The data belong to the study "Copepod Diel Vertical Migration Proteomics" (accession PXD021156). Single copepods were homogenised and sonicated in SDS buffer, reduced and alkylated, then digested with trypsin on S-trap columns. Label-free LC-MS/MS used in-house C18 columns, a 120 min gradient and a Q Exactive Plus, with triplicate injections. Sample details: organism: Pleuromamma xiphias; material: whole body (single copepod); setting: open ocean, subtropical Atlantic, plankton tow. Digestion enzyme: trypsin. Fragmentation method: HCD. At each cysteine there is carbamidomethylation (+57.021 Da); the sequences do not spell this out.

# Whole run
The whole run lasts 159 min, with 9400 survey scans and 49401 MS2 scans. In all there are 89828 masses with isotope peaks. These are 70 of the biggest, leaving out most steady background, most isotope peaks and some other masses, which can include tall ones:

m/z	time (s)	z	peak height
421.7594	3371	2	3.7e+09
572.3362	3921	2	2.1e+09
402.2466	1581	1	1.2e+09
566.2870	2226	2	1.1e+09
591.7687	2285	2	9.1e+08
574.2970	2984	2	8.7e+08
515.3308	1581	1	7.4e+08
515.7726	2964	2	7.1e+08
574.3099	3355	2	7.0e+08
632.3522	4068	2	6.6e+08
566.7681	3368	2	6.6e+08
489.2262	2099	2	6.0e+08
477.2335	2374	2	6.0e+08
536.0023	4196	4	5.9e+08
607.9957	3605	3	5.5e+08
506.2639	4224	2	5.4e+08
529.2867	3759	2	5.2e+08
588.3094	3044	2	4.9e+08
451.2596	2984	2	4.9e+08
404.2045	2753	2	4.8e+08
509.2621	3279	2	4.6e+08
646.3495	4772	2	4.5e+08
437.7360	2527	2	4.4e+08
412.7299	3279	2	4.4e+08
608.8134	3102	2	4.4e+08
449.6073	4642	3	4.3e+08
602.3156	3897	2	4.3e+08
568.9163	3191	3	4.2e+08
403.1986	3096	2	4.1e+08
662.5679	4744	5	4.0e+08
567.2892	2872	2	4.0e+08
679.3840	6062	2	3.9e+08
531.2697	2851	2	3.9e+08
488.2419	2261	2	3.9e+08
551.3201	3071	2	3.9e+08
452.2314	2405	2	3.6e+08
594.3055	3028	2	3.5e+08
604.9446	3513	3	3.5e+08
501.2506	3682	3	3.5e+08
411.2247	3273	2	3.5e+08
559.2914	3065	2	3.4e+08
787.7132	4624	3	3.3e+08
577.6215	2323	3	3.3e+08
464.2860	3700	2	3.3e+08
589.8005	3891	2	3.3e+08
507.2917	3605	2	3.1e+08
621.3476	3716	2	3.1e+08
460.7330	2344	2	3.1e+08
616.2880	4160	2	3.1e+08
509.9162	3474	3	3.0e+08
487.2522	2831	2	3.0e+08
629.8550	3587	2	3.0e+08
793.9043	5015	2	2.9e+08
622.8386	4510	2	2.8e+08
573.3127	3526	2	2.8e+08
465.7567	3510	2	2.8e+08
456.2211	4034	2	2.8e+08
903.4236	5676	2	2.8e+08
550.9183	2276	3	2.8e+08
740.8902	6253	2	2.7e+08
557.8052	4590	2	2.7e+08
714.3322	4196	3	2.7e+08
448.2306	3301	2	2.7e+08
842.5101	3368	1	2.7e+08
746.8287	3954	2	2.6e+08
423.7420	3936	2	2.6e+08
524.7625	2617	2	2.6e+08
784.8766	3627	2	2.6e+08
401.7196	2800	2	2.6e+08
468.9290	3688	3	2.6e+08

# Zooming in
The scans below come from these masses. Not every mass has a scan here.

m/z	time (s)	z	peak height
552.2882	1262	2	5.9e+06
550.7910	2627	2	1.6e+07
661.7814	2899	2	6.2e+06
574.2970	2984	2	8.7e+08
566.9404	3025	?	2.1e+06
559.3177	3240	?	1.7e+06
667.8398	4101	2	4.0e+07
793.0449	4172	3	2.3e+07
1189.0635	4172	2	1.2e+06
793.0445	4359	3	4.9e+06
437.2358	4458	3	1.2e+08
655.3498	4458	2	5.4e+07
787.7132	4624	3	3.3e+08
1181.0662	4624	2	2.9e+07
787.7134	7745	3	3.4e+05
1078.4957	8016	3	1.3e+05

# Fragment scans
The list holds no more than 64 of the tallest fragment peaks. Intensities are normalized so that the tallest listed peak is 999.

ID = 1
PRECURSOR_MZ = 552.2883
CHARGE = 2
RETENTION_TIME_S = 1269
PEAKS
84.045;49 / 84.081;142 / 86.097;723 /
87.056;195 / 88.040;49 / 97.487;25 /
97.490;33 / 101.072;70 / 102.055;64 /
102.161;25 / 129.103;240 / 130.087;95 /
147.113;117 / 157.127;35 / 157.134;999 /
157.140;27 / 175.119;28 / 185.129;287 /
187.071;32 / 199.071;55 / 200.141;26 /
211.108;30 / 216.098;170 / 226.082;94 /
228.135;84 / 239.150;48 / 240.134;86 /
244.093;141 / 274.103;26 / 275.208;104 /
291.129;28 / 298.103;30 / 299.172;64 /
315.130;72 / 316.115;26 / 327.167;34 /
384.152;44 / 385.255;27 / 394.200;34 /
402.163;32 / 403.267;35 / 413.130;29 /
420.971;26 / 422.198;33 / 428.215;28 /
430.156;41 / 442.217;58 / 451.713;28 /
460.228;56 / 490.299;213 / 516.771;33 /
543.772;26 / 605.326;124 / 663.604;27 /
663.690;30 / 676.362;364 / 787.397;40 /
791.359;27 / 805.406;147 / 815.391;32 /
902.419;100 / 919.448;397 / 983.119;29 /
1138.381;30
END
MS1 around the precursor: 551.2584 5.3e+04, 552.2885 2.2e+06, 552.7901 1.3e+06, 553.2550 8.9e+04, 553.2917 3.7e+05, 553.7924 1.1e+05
Suggested sequence: ALNEADSQKK (prob. 99%)
Identified fragments: a2 (157.134), Imm-L/I (86.097), y8 (919.448), y6 (676.362), b2 (185.129), y1-H2O (129.103), y4 (490.299), Imm-N (87.056), internal SQ (216.098), y7 (805.406), Imm-K-NH3 (84.081), internal NE (244.093), y5 (605.326), y1 (147.113), y2 (275.208), y8-NH3 (902.419), y1-NH3 (130.087), internal NE-H2O (226.082), internal LN (228.135), internal NEA (315.130), Imm-Q (101.072), Imm-E (102.055), b3 (299.172), y8(2+) (460.228), Imm-E-H2O (84.045), Imm-D (88.040), internal NEAD (430.156), y7-H2O (787.397), y3 (403.267), y7-H2O(2+) (394.200), y9(2+) (516.771), internal ADSQ (402.163), internal AD (187.071), internal EAD-H2O (298.103), b4 (428.215), y8-NH3(2+) (451.713), y3-H2O (385.255), parent-NH3(2+) (543.772), internal LN-CO (200.141), internal ADS (274.103), internal EAD (316.115)

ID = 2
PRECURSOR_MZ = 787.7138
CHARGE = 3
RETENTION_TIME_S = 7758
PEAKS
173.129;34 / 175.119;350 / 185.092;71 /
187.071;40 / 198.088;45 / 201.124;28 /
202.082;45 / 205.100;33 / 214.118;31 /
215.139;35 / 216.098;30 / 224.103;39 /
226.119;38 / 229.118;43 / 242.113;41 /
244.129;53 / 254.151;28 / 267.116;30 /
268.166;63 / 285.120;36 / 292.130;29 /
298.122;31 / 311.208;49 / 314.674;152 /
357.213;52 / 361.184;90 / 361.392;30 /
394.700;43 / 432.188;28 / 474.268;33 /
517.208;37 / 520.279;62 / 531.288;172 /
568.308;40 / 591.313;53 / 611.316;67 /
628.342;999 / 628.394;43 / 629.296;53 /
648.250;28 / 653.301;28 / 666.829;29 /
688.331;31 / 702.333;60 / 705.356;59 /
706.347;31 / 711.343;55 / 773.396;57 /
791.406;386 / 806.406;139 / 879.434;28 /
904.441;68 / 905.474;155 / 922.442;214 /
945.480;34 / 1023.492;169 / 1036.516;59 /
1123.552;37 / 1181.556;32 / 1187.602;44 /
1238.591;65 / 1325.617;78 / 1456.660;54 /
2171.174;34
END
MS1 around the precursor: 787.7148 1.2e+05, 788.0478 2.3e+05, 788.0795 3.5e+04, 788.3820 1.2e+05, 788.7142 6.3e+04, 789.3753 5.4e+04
Suggested sequence: KDLYANTVMSGGTTMYPGIADR (prob. 99%)
Identified fragments: y6 (628.342), y7 (791.406), y1 (175.119), y8 (922.442), y5 (531.288), y9 (1023.492), b8 (905.474), y6(2+) (314.674), b7 (806.406), y3 (361.184), y13 (1325.617), y8-H2O (904.441), y6-NH3 (611.316), y12 (1238.591), internal PGI (268.166), b4 (520.279), b6 (705.356), b9 (1036.516), y7-H2O (773.396), b14-H2O(2+) (711.343), y14 (1456.660), b5 (591.313), b2 (244.129), b3 (357.213), internal SGG (202.082), internal NT-H2O (198.088), b7-H2O(2+) (394.700), internal DL (229.118), internal AD (187.071), b2-H2O (226.119), b10 (1123.552), internal TV-CO (173.129), y4 (474.268), y11 (1181.556), b6-NH3 (688.331), internal NT (216.098), internal TV (201.124)

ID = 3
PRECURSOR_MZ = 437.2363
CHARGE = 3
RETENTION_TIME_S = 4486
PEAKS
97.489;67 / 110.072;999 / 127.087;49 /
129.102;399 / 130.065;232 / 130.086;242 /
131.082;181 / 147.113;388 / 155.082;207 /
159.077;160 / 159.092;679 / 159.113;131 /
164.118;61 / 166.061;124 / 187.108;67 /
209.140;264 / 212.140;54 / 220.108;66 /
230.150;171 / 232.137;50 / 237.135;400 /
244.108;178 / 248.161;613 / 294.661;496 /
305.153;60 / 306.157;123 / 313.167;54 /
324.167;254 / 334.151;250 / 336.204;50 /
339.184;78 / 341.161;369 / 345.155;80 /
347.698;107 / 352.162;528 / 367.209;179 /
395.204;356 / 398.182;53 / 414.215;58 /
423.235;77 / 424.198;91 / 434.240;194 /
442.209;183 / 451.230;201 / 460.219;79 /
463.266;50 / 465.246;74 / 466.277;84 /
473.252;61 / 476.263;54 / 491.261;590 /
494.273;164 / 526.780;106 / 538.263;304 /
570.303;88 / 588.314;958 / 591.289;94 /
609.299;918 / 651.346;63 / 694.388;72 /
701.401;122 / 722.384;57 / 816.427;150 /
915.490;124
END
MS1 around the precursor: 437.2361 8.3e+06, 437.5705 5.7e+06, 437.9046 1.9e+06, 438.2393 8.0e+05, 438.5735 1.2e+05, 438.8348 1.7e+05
Suggested sequence: ASVHVDLPGWTK (prob. 99%)
Identified fragments: Imm-H (110.072), y5 (588.314), b6 (609.299), Imm-W (159.092), y2 (248.161), y4 (491.261), internal HVD (352.162), y5(2+) (294.661), internal VH (237.135), y1-H2O (129.102), y1 (147.113), internal PGW (341.161), b4 (395.204), internal VH-CO (209.140), internal SVH (324.167), y1-NH3 (130.086), internal PG (155.082), internal VHVD (451.230), y3 (434.240), internal PGWT (442.209), a2 (131.082), a4 (367.209), internal GW (244.108), a3 (230.150), b5 (494.273), b2 (159.077), y7 (816.427), internal SV-CO (159.113), y8 (915.490), internal SVH-H2O (306.157), y6 (701.401), y9(2+) (526.780), b6-H2O (591.289), y5-H2O (570.303), a5 (466.277), internal GWT (345.155), internal SVHV (423.235), internal HVDL (465.246), a7 (694.388), internal SV (187.108), y4-H2O (473.252), b6(2+) (305.153), b7 (722.384), b5-H2O (476.263), internal VHV (336.204), internal PG-CO (127.087)

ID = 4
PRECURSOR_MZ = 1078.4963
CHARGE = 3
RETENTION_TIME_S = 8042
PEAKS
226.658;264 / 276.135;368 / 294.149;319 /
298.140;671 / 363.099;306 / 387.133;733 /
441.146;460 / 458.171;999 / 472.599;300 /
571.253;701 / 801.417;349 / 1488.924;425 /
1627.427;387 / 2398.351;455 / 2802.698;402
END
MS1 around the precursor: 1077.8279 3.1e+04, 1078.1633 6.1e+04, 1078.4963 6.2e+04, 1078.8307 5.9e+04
Suggested sequence: CPEALFQ[+0.9840]PSFLGMECSGLHETVYTSIMK (prob. 35%); else CPEALFQPSFLGMECSGLHETVYTSIMK at M+1 (prob. 25%)
Deamidation and a 13C precursor both add about 1 Da.
Identified fragments, assuming the first: b4 (458.171), b3 (387.133), b5 (571.253), internal PEA (298.140)

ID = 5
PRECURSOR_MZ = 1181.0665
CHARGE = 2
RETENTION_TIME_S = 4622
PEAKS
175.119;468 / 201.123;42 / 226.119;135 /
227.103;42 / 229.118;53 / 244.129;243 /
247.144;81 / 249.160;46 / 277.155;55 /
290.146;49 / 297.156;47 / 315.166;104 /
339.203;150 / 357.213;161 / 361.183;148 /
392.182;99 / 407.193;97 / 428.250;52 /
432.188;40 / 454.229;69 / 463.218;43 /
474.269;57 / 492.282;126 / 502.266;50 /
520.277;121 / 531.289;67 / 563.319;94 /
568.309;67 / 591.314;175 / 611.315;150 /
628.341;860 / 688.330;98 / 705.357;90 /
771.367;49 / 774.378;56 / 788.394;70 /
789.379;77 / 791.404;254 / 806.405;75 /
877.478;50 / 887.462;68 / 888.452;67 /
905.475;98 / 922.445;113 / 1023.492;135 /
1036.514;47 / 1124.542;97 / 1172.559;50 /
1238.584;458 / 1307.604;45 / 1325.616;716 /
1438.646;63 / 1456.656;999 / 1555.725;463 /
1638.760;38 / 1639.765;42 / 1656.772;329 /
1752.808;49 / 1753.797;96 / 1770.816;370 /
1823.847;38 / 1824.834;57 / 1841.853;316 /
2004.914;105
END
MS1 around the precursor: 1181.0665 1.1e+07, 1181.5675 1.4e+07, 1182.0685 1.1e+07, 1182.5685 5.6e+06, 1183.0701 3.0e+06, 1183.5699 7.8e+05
Same neutral mass as scan 2, at another charge, but 52 min earlier. Recurring here: scan 2's y5, y6, y7, y8, y9, y12, y13 and y14.
Suggested sequence: KDLYANTVMSGGTTMYPGIADR (prob. 99%)
Identified fragments: y14 (1456.656), y6 (628.341), y13 (1325.616), y1 (175.119), y15 (1555.725), y12 (1238.584), y17 (1770.816), y16 (1656.772), y18 (1841.853), y7 (791.404), b2 (244.129), b5 (591.314), b3 (357.213), b3-H2O (339.203), y6-NH3 (611.315), y3 (361.183), b2-H2O (226.119), y9 (1023.492), a4 (492.282), b4 (520.277), y8 (922.445), y19 (2004.914), internal NTV (315.166), internal DLY (392.182), b8 (905.475), b6-NH3 (688.330), y10 (1124.542), y17-NH3 (1753.797), a5 (563.319), b6 (705.357), b7-NH3 (789.379), b7 (806.405), b7-H2O (788.394), internal PGIAD (454.229), b8-H2O (887.462), y5 (531.289), b8-NH3 (888.452), y14-H2O (1438.646), y18-NH3 (1824.834), y4 (474.269), y7-NH3 (774.378), internal LY (277.155), internal DL (229.118), a8 (877.478), b4-H2O (502.266), parent-NH3(2+) (1172.559), y17-H2O (1752.808), y2 (290.146), b9 (1036.514), internal NTV-H2O (297.156), internal LY-CO (249.160), y13-H2O (1307.604), internal DLYA (463.218), y16-H2O iso1 (1639.765), internal TV (201.123), b2-NH3 (227.103), y16-H2O (1638.760), y18-H2O (1823.847)

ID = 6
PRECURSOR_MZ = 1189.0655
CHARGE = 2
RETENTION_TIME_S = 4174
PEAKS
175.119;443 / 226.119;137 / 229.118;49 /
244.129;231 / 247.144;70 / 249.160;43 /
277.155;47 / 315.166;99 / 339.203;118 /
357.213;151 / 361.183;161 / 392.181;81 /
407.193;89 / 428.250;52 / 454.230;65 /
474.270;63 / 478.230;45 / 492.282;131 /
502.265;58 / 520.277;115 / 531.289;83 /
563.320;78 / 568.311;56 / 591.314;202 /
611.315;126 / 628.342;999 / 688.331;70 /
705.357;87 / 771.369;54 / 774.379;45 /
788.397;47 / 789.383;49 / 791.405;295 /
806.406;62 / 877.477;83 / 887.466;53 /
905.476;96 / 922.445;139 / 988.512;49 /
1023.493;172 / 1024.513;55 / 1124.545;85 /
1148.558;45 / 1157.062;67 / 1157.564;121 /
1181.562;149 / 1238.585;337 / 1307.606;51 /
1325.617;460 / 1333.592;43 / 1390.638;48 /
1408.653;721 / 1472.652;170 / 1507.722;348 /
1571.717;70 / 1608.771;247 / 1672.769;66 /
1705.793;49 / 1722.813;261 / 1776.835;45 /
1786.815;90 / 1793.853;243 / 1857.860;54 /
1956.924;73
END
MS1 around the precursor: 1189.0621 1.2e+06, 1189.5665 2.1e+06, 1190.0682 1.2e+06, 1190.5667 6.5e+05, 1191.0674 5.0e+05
Compared with scan 2, the neutral mass is about 16.00 Da heavier. Shared peaks include that scan's y5, y6, y7, y8, y9, y11, y12 and y13. Moved by the same mass: that scan's y14 to 1472.652.
Suggested sequence: KDLYANTVM[+15.9949]SGGTTMYPGIADR (prob. 99%)
Identified fragments: y6 (628.342), y14-CH4SO (1408.653), y13 (1325.617), y1 (175.119), y15-CH4SO (1507.722), y12 (1238.585), y7 (791.405), y17-CH4SO (1722.813), y16-CH4SO (1608.771), y18-CH4SO (1793.853), b2 (244.129), b5 (591.314), y9 (1023.493), y14 (1472.652), y3 (361.183), b3 (357.213), y11 (1181.562), y8 (922.445), b2-H2O (226.119), a4 (492.282), y6-NH3 (611.315), parent-CH4SO(2+) iso1 (1157.564), b3-H2O (339.203), b4 (520.277), internal NTV (315.166), b8 (905.476), y17 (1786.815), b6 (705.357), y10 (1124.545), a8 (877.477), y5 (531.289), internal DLY (392.181), a5 (563.320), y19-CH4SO (1956.924), b6-NH3 (688.331), y15 (1571.717), parent-CH4SO(2+) (1157.062), y16 (1672.769), internal PGIAD (454.230), y4 (474.270), b7 (806.406), b4-H2O (502.265), y18 (1857.860), b8-H2O (887.466), y13-H2O (1307.606), b9-CH4SO (988.512), b7-NH3 (789.383), internal DL (229.118), internal LY (277.155), b7-H2O (788.397), y7-NH3 (774.379), internal LY-CO (249.160)

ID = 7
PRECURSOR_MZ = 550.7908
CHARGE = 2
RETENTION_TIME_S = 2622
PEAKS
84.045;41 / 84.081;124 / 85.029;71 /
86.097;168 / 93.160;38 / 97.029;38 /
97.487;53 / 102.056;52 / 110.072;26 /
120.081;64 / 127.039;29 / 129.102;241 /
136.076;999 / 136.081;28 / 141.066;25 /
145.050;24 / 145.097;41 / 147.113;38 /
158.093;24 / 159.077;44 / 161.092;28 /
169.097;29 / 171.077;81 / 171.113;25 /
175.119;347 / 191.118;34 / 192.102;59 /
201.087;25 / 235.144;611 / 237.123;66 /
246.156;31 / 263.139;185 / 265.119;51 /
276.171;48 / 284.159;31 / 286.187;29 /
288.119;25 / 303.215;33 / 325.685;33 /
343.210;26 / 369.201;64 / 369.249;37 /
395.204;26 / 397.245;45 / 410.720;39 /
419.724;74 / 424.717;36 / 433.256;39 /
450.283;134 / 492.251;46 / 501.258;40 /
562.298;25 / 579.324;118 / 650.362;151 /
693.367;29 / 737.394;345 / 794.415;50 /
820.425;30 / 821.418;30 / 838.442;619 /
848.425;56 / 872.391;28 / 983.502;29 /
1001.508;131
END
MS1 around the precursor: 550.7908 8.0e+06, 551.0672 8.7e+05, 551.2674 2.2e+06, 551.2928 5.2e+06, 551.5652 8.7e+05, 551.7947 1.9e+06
Suggested sequence: VYTSAEFKR (prob. 99%)
Identified fragments: Imm-Y (136.076), y7 (838.442), a2 (235.144), y1 (175.119), y6 (737.394), b2 (263.139), y5 (650.362), y3 (450.283), y8 (1001.508), Imm-K-NH3 (84.081), y4 (579.324), y7(2+) (419.724), internal YT-CO (237.123), Imm-F (120.081), y6(2+) (369.201), Imm-E (102.056), internal YT (265.119), internal FK (276.171), y8-H2O(2+) (492.251), internal SA (159.077), Imm-E-H2O (84.045), y8(2+) (501.258), y3-NH3 (433.256), y7-H2O(2+) (410.720), y5(2+) (325.685), y2 (303.215), y7-NH3 (821.418), y7-H2O (820.425), y2-NH3 (286.187), y8-H2O (983.502), internal SA-H2O (141.066), internal SAE (288.119), y4-NH3 (562.298), internal AE (201.087), y1-NH3 (158.093)

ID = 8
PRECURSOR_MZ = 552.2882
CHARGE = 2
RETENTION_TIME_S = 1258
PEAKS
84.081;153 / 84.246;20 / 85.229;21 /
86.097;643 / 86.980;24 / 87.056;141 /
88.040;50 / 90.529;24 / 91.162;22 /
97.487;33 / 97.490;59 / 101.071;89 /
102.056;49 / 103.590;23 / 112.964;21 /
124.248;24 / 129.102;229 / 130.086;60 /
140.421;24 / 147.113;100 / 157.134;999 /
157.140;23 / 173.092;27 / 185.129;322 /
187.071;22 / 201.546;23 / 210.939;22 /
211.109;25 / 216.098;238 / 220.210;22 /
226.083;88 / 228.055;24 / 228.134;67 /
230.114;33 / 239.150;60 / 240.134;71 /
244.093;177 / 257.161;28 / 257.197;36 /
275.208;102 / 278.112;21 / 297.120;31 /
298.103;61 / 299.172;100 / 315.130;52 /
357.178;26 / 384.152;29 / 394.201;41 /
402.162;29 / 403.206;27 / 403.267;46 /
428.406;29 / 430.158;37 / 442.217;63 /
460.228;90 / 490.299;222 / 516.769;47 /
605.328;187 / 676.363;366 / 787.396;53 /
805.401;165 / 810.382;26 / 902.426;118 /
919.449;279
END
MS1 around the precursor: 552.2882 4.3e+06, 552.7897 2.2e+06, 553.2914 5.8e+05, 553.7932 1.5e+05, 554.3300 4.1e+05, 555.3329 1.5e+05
Same precursor as scan 1 and at about the same time. The peaks in common include scan 1's y3, y4, y5, y6, y7, y8, y8(2+) and y9(2+).
Suggested sequence: ALNEADSQKK (prob. 99%)
Identified fragments: a2 (157.134), Imm-L/I (86.097), y6 (676.363), b2 (185.129), y8 (919.449), internal SQ (216.098), y1-H2O (129.102), y4 (490.299), y5 (605.328), internal NE (244.093), y7 (805.401), Imm-K-NH3 (84.081), Imm-N (87.056), y8-NH3 (902.426), y2 (275.208), b3 (299.172), y1 (147.113), y8(2+) (460.228), Imm-Q (101.071), internal NE-H2O (226.083), internal LN (228.134), y1-NH3 (130.086), y7-H2O (787.396), internal NEA (315.130), Imm-D (88.040), Imm-E (102.056), y9(2+) (516.769), y3 (403.267), y7-H2O(2+) (394.201), internal NEAD (430.158), y2-H2O (257.197), internal NEA-H2O (297.120), internal ADSQ (402.162), internal QK (257.161), y7(2+) (403.206), internal LNE (357.178), internal AD (187.071)

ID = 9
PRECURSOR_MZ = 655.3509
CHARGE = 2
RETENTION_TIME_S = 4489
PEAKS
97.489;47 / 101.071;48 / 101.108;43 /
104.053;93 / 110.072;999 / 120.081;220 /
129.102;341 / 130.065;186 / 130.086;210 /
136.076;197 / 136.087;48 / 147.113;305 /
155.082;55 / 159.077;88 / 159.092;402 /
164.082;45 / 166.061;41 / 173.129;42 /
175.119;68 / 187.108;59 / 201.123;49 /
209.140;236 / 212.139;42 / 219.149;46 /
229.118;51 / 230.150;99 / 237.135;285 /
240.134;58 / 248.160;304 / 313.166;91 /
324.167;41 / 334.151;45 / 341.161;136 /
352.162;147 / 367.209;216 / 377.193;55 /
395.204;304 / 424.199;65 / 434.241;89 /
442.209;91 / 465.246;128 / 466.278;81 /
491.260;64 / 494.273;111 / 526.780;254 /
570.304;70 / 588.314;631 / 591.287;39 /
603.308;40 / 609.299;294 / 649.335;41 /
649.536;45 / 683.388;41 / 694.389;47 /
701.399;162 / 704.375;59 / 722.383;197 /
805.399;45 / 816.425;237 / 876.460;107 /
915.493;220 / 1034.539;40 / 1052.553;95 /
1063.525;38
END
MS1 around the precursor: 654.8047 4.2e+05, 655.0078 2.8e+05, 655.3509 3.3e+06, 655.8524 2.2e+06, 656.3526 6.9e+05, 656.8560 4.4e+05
The same neutral mass as scan 3, in a different charge state and at about the same time. Shared peaks include that scan's y2, y3, y4, y5, y6, y7, y8 and y9(2+).
Suggested sequence: ASVHVDLPGWTK (prob. 99%)
Identified fragments: Imm-H (110.072), y5 (588.314), Imm-W (159.092), y1-H2O (129.102), y1 (147.113), y2 (248.160), b4 (395.204), b6 (609.299), internal VH (237.135), y9(2+) (526.780), y7 (816.425), internal VH-CO (209.140), y8 (915.493), a4 (367.209), y1-NH3 (130.086), b7 (722.383), y6 (701.399), internal HVD (352.162), internal PGW (341.161), internal HVDL (465.246), b5 (494.273), b9 (876.460), a3 (230.150), y9 (1052.553), internal PGWT (442.209), y3 (434.241), b2 (159.077), a5 (466.278), y5-H2O (570.304), y4 (491.260), internal SV (187.108), b7-H2O (704.375), b3-H2O (240.134), b4-H2O (377.193), internal PG (155.082), internal DL (229.118), internal DL-CO (201.123), a7 (694.389), Imm-K (101.108), y6-H2O (683.388), internal SVH (324.167), y9-H2O (1034.539), b6-H2O (591.287)

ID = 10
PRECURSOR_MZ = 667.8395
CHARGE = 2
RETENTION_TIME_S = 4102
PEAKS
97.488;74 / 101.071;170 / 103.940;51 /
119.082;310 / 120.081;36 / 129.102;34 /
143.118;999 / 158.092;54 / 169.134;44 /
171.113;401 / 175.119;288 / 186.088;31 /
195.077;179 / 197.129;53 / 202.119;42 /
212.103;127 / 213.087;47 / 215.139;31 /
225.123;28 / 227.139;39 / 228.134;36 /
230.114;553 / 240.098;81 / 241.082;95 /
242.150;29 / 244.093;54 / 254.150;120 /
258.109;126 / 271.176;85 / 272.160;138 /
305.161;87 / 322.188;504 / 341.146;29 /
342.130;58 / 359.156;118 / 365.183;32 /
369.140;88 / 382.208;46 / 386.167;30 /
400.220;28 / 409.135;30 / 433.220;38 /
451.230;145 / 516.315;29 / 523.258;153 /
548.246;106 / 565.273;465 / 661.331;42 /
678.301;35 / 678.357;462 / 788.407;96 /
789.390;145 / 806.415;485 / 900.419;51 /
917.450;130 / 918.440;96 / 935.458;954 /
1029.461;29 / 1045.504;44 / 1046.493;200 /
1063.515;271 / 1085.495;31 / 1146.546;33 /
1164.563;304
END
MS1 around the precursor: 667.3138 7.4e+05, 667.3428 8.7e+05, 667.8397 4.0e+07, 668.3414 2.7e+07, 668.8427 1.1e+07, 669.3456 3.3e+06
Suggested sequence: GITQEQLNEFR (prob. 99%)
Identified fragments: a2 (143.118), y7 (935.458), internal TQ (230.114), y2 (322.188), y6 (806.415), y4 (565.273), y5 (678.357), b2 (171.113), y9 (1164.563), y1 (175.119), y8 (1063.515), y8-NH3 (1046.493), Imm-Q (101.071), y8-H2O(2+) (523.258), y3 (451.230), y6-NH3 (789.390), b3 (272.160), y7-H2O (917.450), internal TQ-H2O (212.103), internal QE (258.109), b3-H2O (254.150), internal TQE (359.156), y4-NH3 (548.246), y7-NH3 (918.440), y6-H2O (788.407), y2-NH3 (305.161), internal QE-H2O (240.098), y1-NH3 (158.092), internal NE (244.093), internal IT-H2O (197.129), b4-H2O (382.208), y8-H2O (1045.504), internal TQ-CO (202.119), y5-NH3 (661.331), y3-H2O (433.220), Imm-F (120.081), internal LN (228.134), y9-H2O (1146.546), internal IT (215.139), internal QEQ (386.167), internal TQE-H2O (341.146), internal QL (242.150), b4 (400.220)

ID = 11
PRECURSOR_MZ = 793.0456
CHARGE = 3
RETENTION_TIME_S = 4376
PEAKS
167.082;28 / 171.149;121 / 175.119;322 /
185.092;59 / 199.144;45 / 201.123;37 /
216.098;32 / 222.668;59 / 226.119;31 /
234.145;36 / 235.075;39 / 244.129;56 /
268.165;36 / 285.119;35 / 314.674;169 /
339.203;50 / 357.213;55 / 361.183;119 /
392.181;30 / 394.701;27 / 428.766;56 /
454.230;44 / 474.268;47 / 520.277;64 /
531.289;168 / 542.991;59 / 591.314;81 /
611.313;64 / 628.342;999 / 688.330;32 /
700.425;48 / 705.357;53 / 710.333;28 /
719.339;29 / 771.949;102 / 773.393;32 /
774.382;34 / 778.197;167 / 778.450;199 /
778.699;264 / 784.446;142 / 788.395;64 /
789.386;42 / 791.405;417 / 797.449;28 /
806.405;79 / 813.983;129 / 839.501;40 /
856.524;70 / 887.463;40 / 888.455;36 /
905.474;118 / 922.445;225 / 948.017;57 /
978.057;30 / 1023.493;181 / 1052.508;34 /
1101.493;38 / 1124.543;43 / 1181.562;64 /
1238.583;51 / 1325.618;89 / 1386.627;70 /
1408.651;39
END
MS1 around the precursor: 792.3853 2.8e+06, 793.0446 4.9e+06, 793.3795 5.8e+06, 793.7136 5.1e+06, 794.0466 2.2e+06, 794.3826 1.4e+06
The same neutral mass as scan 6, in a different charge state, but 3 min later. Recurring here: scan 6's y6, y7, y8, y9, y10, y11, y12 and y13.
Suggested sequence: KDLYANTVM[+15.9949]SGGTTMYPGIADR (prob. 99%)
Identified fragments: y6 (628.342), y7 (791.405), y1 (175.119), y8 (922.445), y9 (1023.493), y6(2+) (314.674), y5 (531.289), y3 (361.183), b8 (905.474), y13 (1325.618), b5 (591.314), b7 (806.405), b7-H2O (788.395), y11 (1181.562), y6-NH3 (611.313), b4 (520.277), b2 (244.129), b3 (357.213), b6 (705.357), y12 (1238.583), b3-H2O (339.203), y4 (474.268), internal PGIAD (454.230), y10 (1124.543), b8-H2O (887.463), y14-CH4SO (1408.651), internal M[+15.9949]S (235.075), internal TV (201.123), internal PGI (268.165), b9 (1052.508), y7-NH3 (774.382), y7-H2O (773.393), internal NT (216.098), b6-NH3 (688.330), b2-H2O (226.119), internal DLY (392.181), b14-H2O(2+) (719.339), b7-H2O(2+) (394.701)

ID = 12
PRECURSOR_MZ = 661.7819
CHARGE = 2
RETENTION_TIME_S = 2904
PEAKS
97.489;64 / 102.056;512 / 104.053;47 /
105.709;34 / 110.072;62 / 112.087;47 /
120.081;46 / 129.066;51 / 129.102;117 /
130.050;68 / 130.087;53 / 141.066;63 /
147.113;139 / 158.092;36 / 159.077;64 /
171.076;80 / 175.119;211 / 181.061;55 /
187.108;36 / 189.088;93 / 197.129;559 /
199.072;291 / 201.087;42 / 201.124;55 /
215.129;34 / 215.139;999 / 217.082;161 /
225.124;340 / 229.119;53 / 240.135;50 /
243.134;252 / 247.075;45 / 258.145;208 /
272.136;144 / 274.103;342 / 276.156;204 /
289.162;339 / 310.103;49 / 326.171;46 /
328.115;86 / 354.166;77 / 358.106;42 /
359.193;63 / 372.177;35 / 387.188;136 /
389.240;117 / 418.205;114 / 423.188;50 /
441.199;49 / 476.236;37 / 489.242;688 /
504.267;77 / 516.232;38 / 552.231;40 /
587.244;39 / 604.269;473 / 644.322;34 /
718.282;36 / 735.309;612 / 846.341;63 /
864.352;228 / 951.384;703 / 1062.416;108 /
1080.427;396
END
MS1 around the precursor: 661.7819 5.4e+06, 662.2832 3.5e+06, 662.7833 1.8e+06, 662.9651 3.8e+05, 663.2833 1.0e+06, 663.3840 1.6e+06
Suggested sequence: ELESEMDAENR (prob. 99%)
Identified fragments: a2 (215.139), y8 (951.384), y4 (489.242), y6 (735.309), a1 (102.056), y5 (604.269), y9 (1080.427), b2-H2O (225.124), y2 (289.162), internal ES-H2O (199.072), b2 (243.134), y7 (864.352), y1 (175.119), internal ES (217.082), y2-NH3 (272.136), y3 (418.205), y9-H2O (1062.416), internal ES-CO (189.088), b3-H2O (354.166), y7-H2O (846.341), b4-H2O (441.199), Imm-M (104.053), Imm-R-NH3 (112.087), internal MD (247.075), internal AE (201.087), y5-NH3 (587.244), y1-NH3 (158.092), y6-NH3 (718.282), b3 (372.177)

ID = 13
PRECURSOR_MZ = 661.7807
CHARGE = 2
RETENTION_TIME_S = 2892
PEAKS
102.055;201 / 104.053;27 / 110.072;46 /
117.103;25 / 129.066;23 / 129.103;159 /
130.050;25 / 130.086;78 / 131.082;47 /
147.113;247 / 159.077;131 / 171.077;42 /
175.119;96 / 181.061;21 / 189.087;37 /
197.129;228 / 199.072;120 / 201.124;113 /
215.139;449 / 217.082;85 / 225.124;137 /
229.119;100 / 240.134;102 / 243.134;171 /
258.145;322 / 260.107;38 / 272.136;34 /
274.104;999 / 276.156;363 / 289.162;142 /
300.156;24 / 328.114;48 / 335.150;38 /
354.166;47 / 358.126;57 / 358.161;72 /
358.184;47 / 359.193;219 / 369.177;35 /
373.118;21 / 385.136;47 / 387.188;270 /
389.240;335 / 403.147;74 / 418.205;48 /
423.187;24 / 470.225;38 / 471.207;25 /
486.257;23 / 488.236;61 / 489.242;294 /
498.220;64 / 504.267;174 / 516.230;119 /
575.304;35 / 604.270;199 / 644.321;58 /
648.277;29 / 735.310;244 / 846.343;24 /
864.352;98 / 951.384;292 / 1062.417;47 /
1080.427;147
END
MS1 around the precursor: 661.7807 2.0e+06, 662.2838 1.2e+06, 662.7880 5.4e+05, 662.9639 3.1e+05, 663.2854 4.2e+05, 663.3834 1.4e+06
Same precursor as scan 12 and at about the same time. Recurring here: scan 12's y2, y3, y4, y5, y6, y7, y8 and y9.
Suggested sequence: ELESEMDAENR (prob. 99%)
Identified fragments: a2 (215.139), y4 (489.242), y8 (951.384), y6 (735.310), a1 (102.055), y5 (604.270), b2 (243.134), y9 (1080.427), y2 (289.162), b2-H2O (225.124), y7 (864.352), y1 (175.119), y3 (418.205), y9-H2O (1062.417), b3-H2O (354.166), y2-NH3 (272.136), Imm-M (104.053), y7-H2O (846.343)

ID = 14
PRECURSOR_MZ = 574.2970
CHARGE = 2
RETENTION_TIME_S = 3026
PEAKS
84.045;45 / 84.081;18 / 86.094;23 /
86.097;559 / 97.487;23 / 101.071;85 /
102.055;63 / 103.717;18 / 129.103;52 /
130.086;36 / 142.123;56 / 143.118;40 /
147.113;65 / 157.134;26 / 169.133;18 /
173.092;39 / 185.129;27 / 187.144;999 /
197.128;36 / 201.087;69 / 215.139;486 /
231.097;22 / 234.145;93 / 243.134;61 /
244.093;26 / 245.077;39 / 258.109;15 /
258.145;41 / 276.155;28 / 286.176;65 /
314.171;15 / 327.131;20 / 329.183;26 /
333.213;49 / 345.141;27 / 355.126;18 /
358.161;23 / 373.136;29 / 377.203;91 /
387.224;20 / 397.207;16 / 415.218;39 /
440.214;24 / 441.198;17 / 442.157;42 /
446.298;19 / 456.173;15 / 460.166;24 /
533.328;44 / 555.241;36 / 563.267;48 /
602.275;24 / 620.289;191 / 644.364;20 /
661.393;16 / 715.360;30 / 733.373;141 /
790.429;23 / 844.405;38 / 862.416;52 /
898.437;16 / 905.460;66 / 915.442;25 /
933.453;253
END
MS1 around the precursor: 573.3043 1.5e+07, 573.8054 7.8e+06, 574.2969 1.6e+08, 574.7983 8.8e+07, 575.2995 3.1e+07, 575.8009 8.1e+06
Suggested sequence: LEDEQSIVSK (prob. 75%); else LEDEQSLVSK (prob. 25%)
The I/L forms fit the peaks equally well.
Identified fragments, assuming the first: Imm-L/I (86.097), a2 (215.139), y2 (234.145), Imm-Q (101.071), y8 (905.460), y1 (147.113), Imm-E (102.055), b2 (243.134), y1-H2O (129.103), y3 (333.213), Imm-E-H2O (84.045), y5 (533.328), y1-NH3 (130.086), internal DEQ (373.136), internal EQS (345.141), internal QSI (329.183), internal DEQS (460.166), b3 (358.161), y7 (790.429), internal EQS-H2O (327.131), internal SIVS (387.224), y6-NH3 (644.364), y4 (446.298), Imm-K-NH3 (84.081), internal DEQ-H2O (355.126), y6 (661.393)

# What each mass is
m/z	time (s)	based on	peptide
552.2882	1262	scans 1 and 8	ALNEADSQKK
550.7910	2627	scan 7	VYTSAEFKR
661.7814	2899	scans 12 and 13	ELESEMDAENR
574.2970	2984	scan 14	LEDEQSIVSK (I or L uncertain)
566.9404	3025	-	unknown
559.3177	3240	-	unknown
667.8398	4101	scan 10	GITQEQLNEFR
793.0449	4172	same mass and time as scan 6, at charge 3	KDLYANTVM[+15.9949]SGGTTMYPGIADR
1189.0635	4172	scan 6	KDLYANTVM[+15.9949]SGGTTMYPGIADR
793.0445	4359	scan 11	KDLYANTVM[+15.9949]SGGTTMYPGIADR
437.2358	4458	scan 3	ASVHVDLPGWTK
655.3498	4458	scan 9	ASVHVDLPGWTK
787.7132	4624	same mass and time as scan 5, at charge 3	KDLYANTVMSGGTTMYPGIADR
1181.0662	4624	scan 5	KDLYANTVMSGGTTMYPGIADR
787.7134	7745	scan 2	KDLYANTVMSGGTTMYPGIADR
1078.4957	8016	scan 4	CPEALFQ[+0.9840]PSFLGMECSGLHETVYTSIMK (only a guess)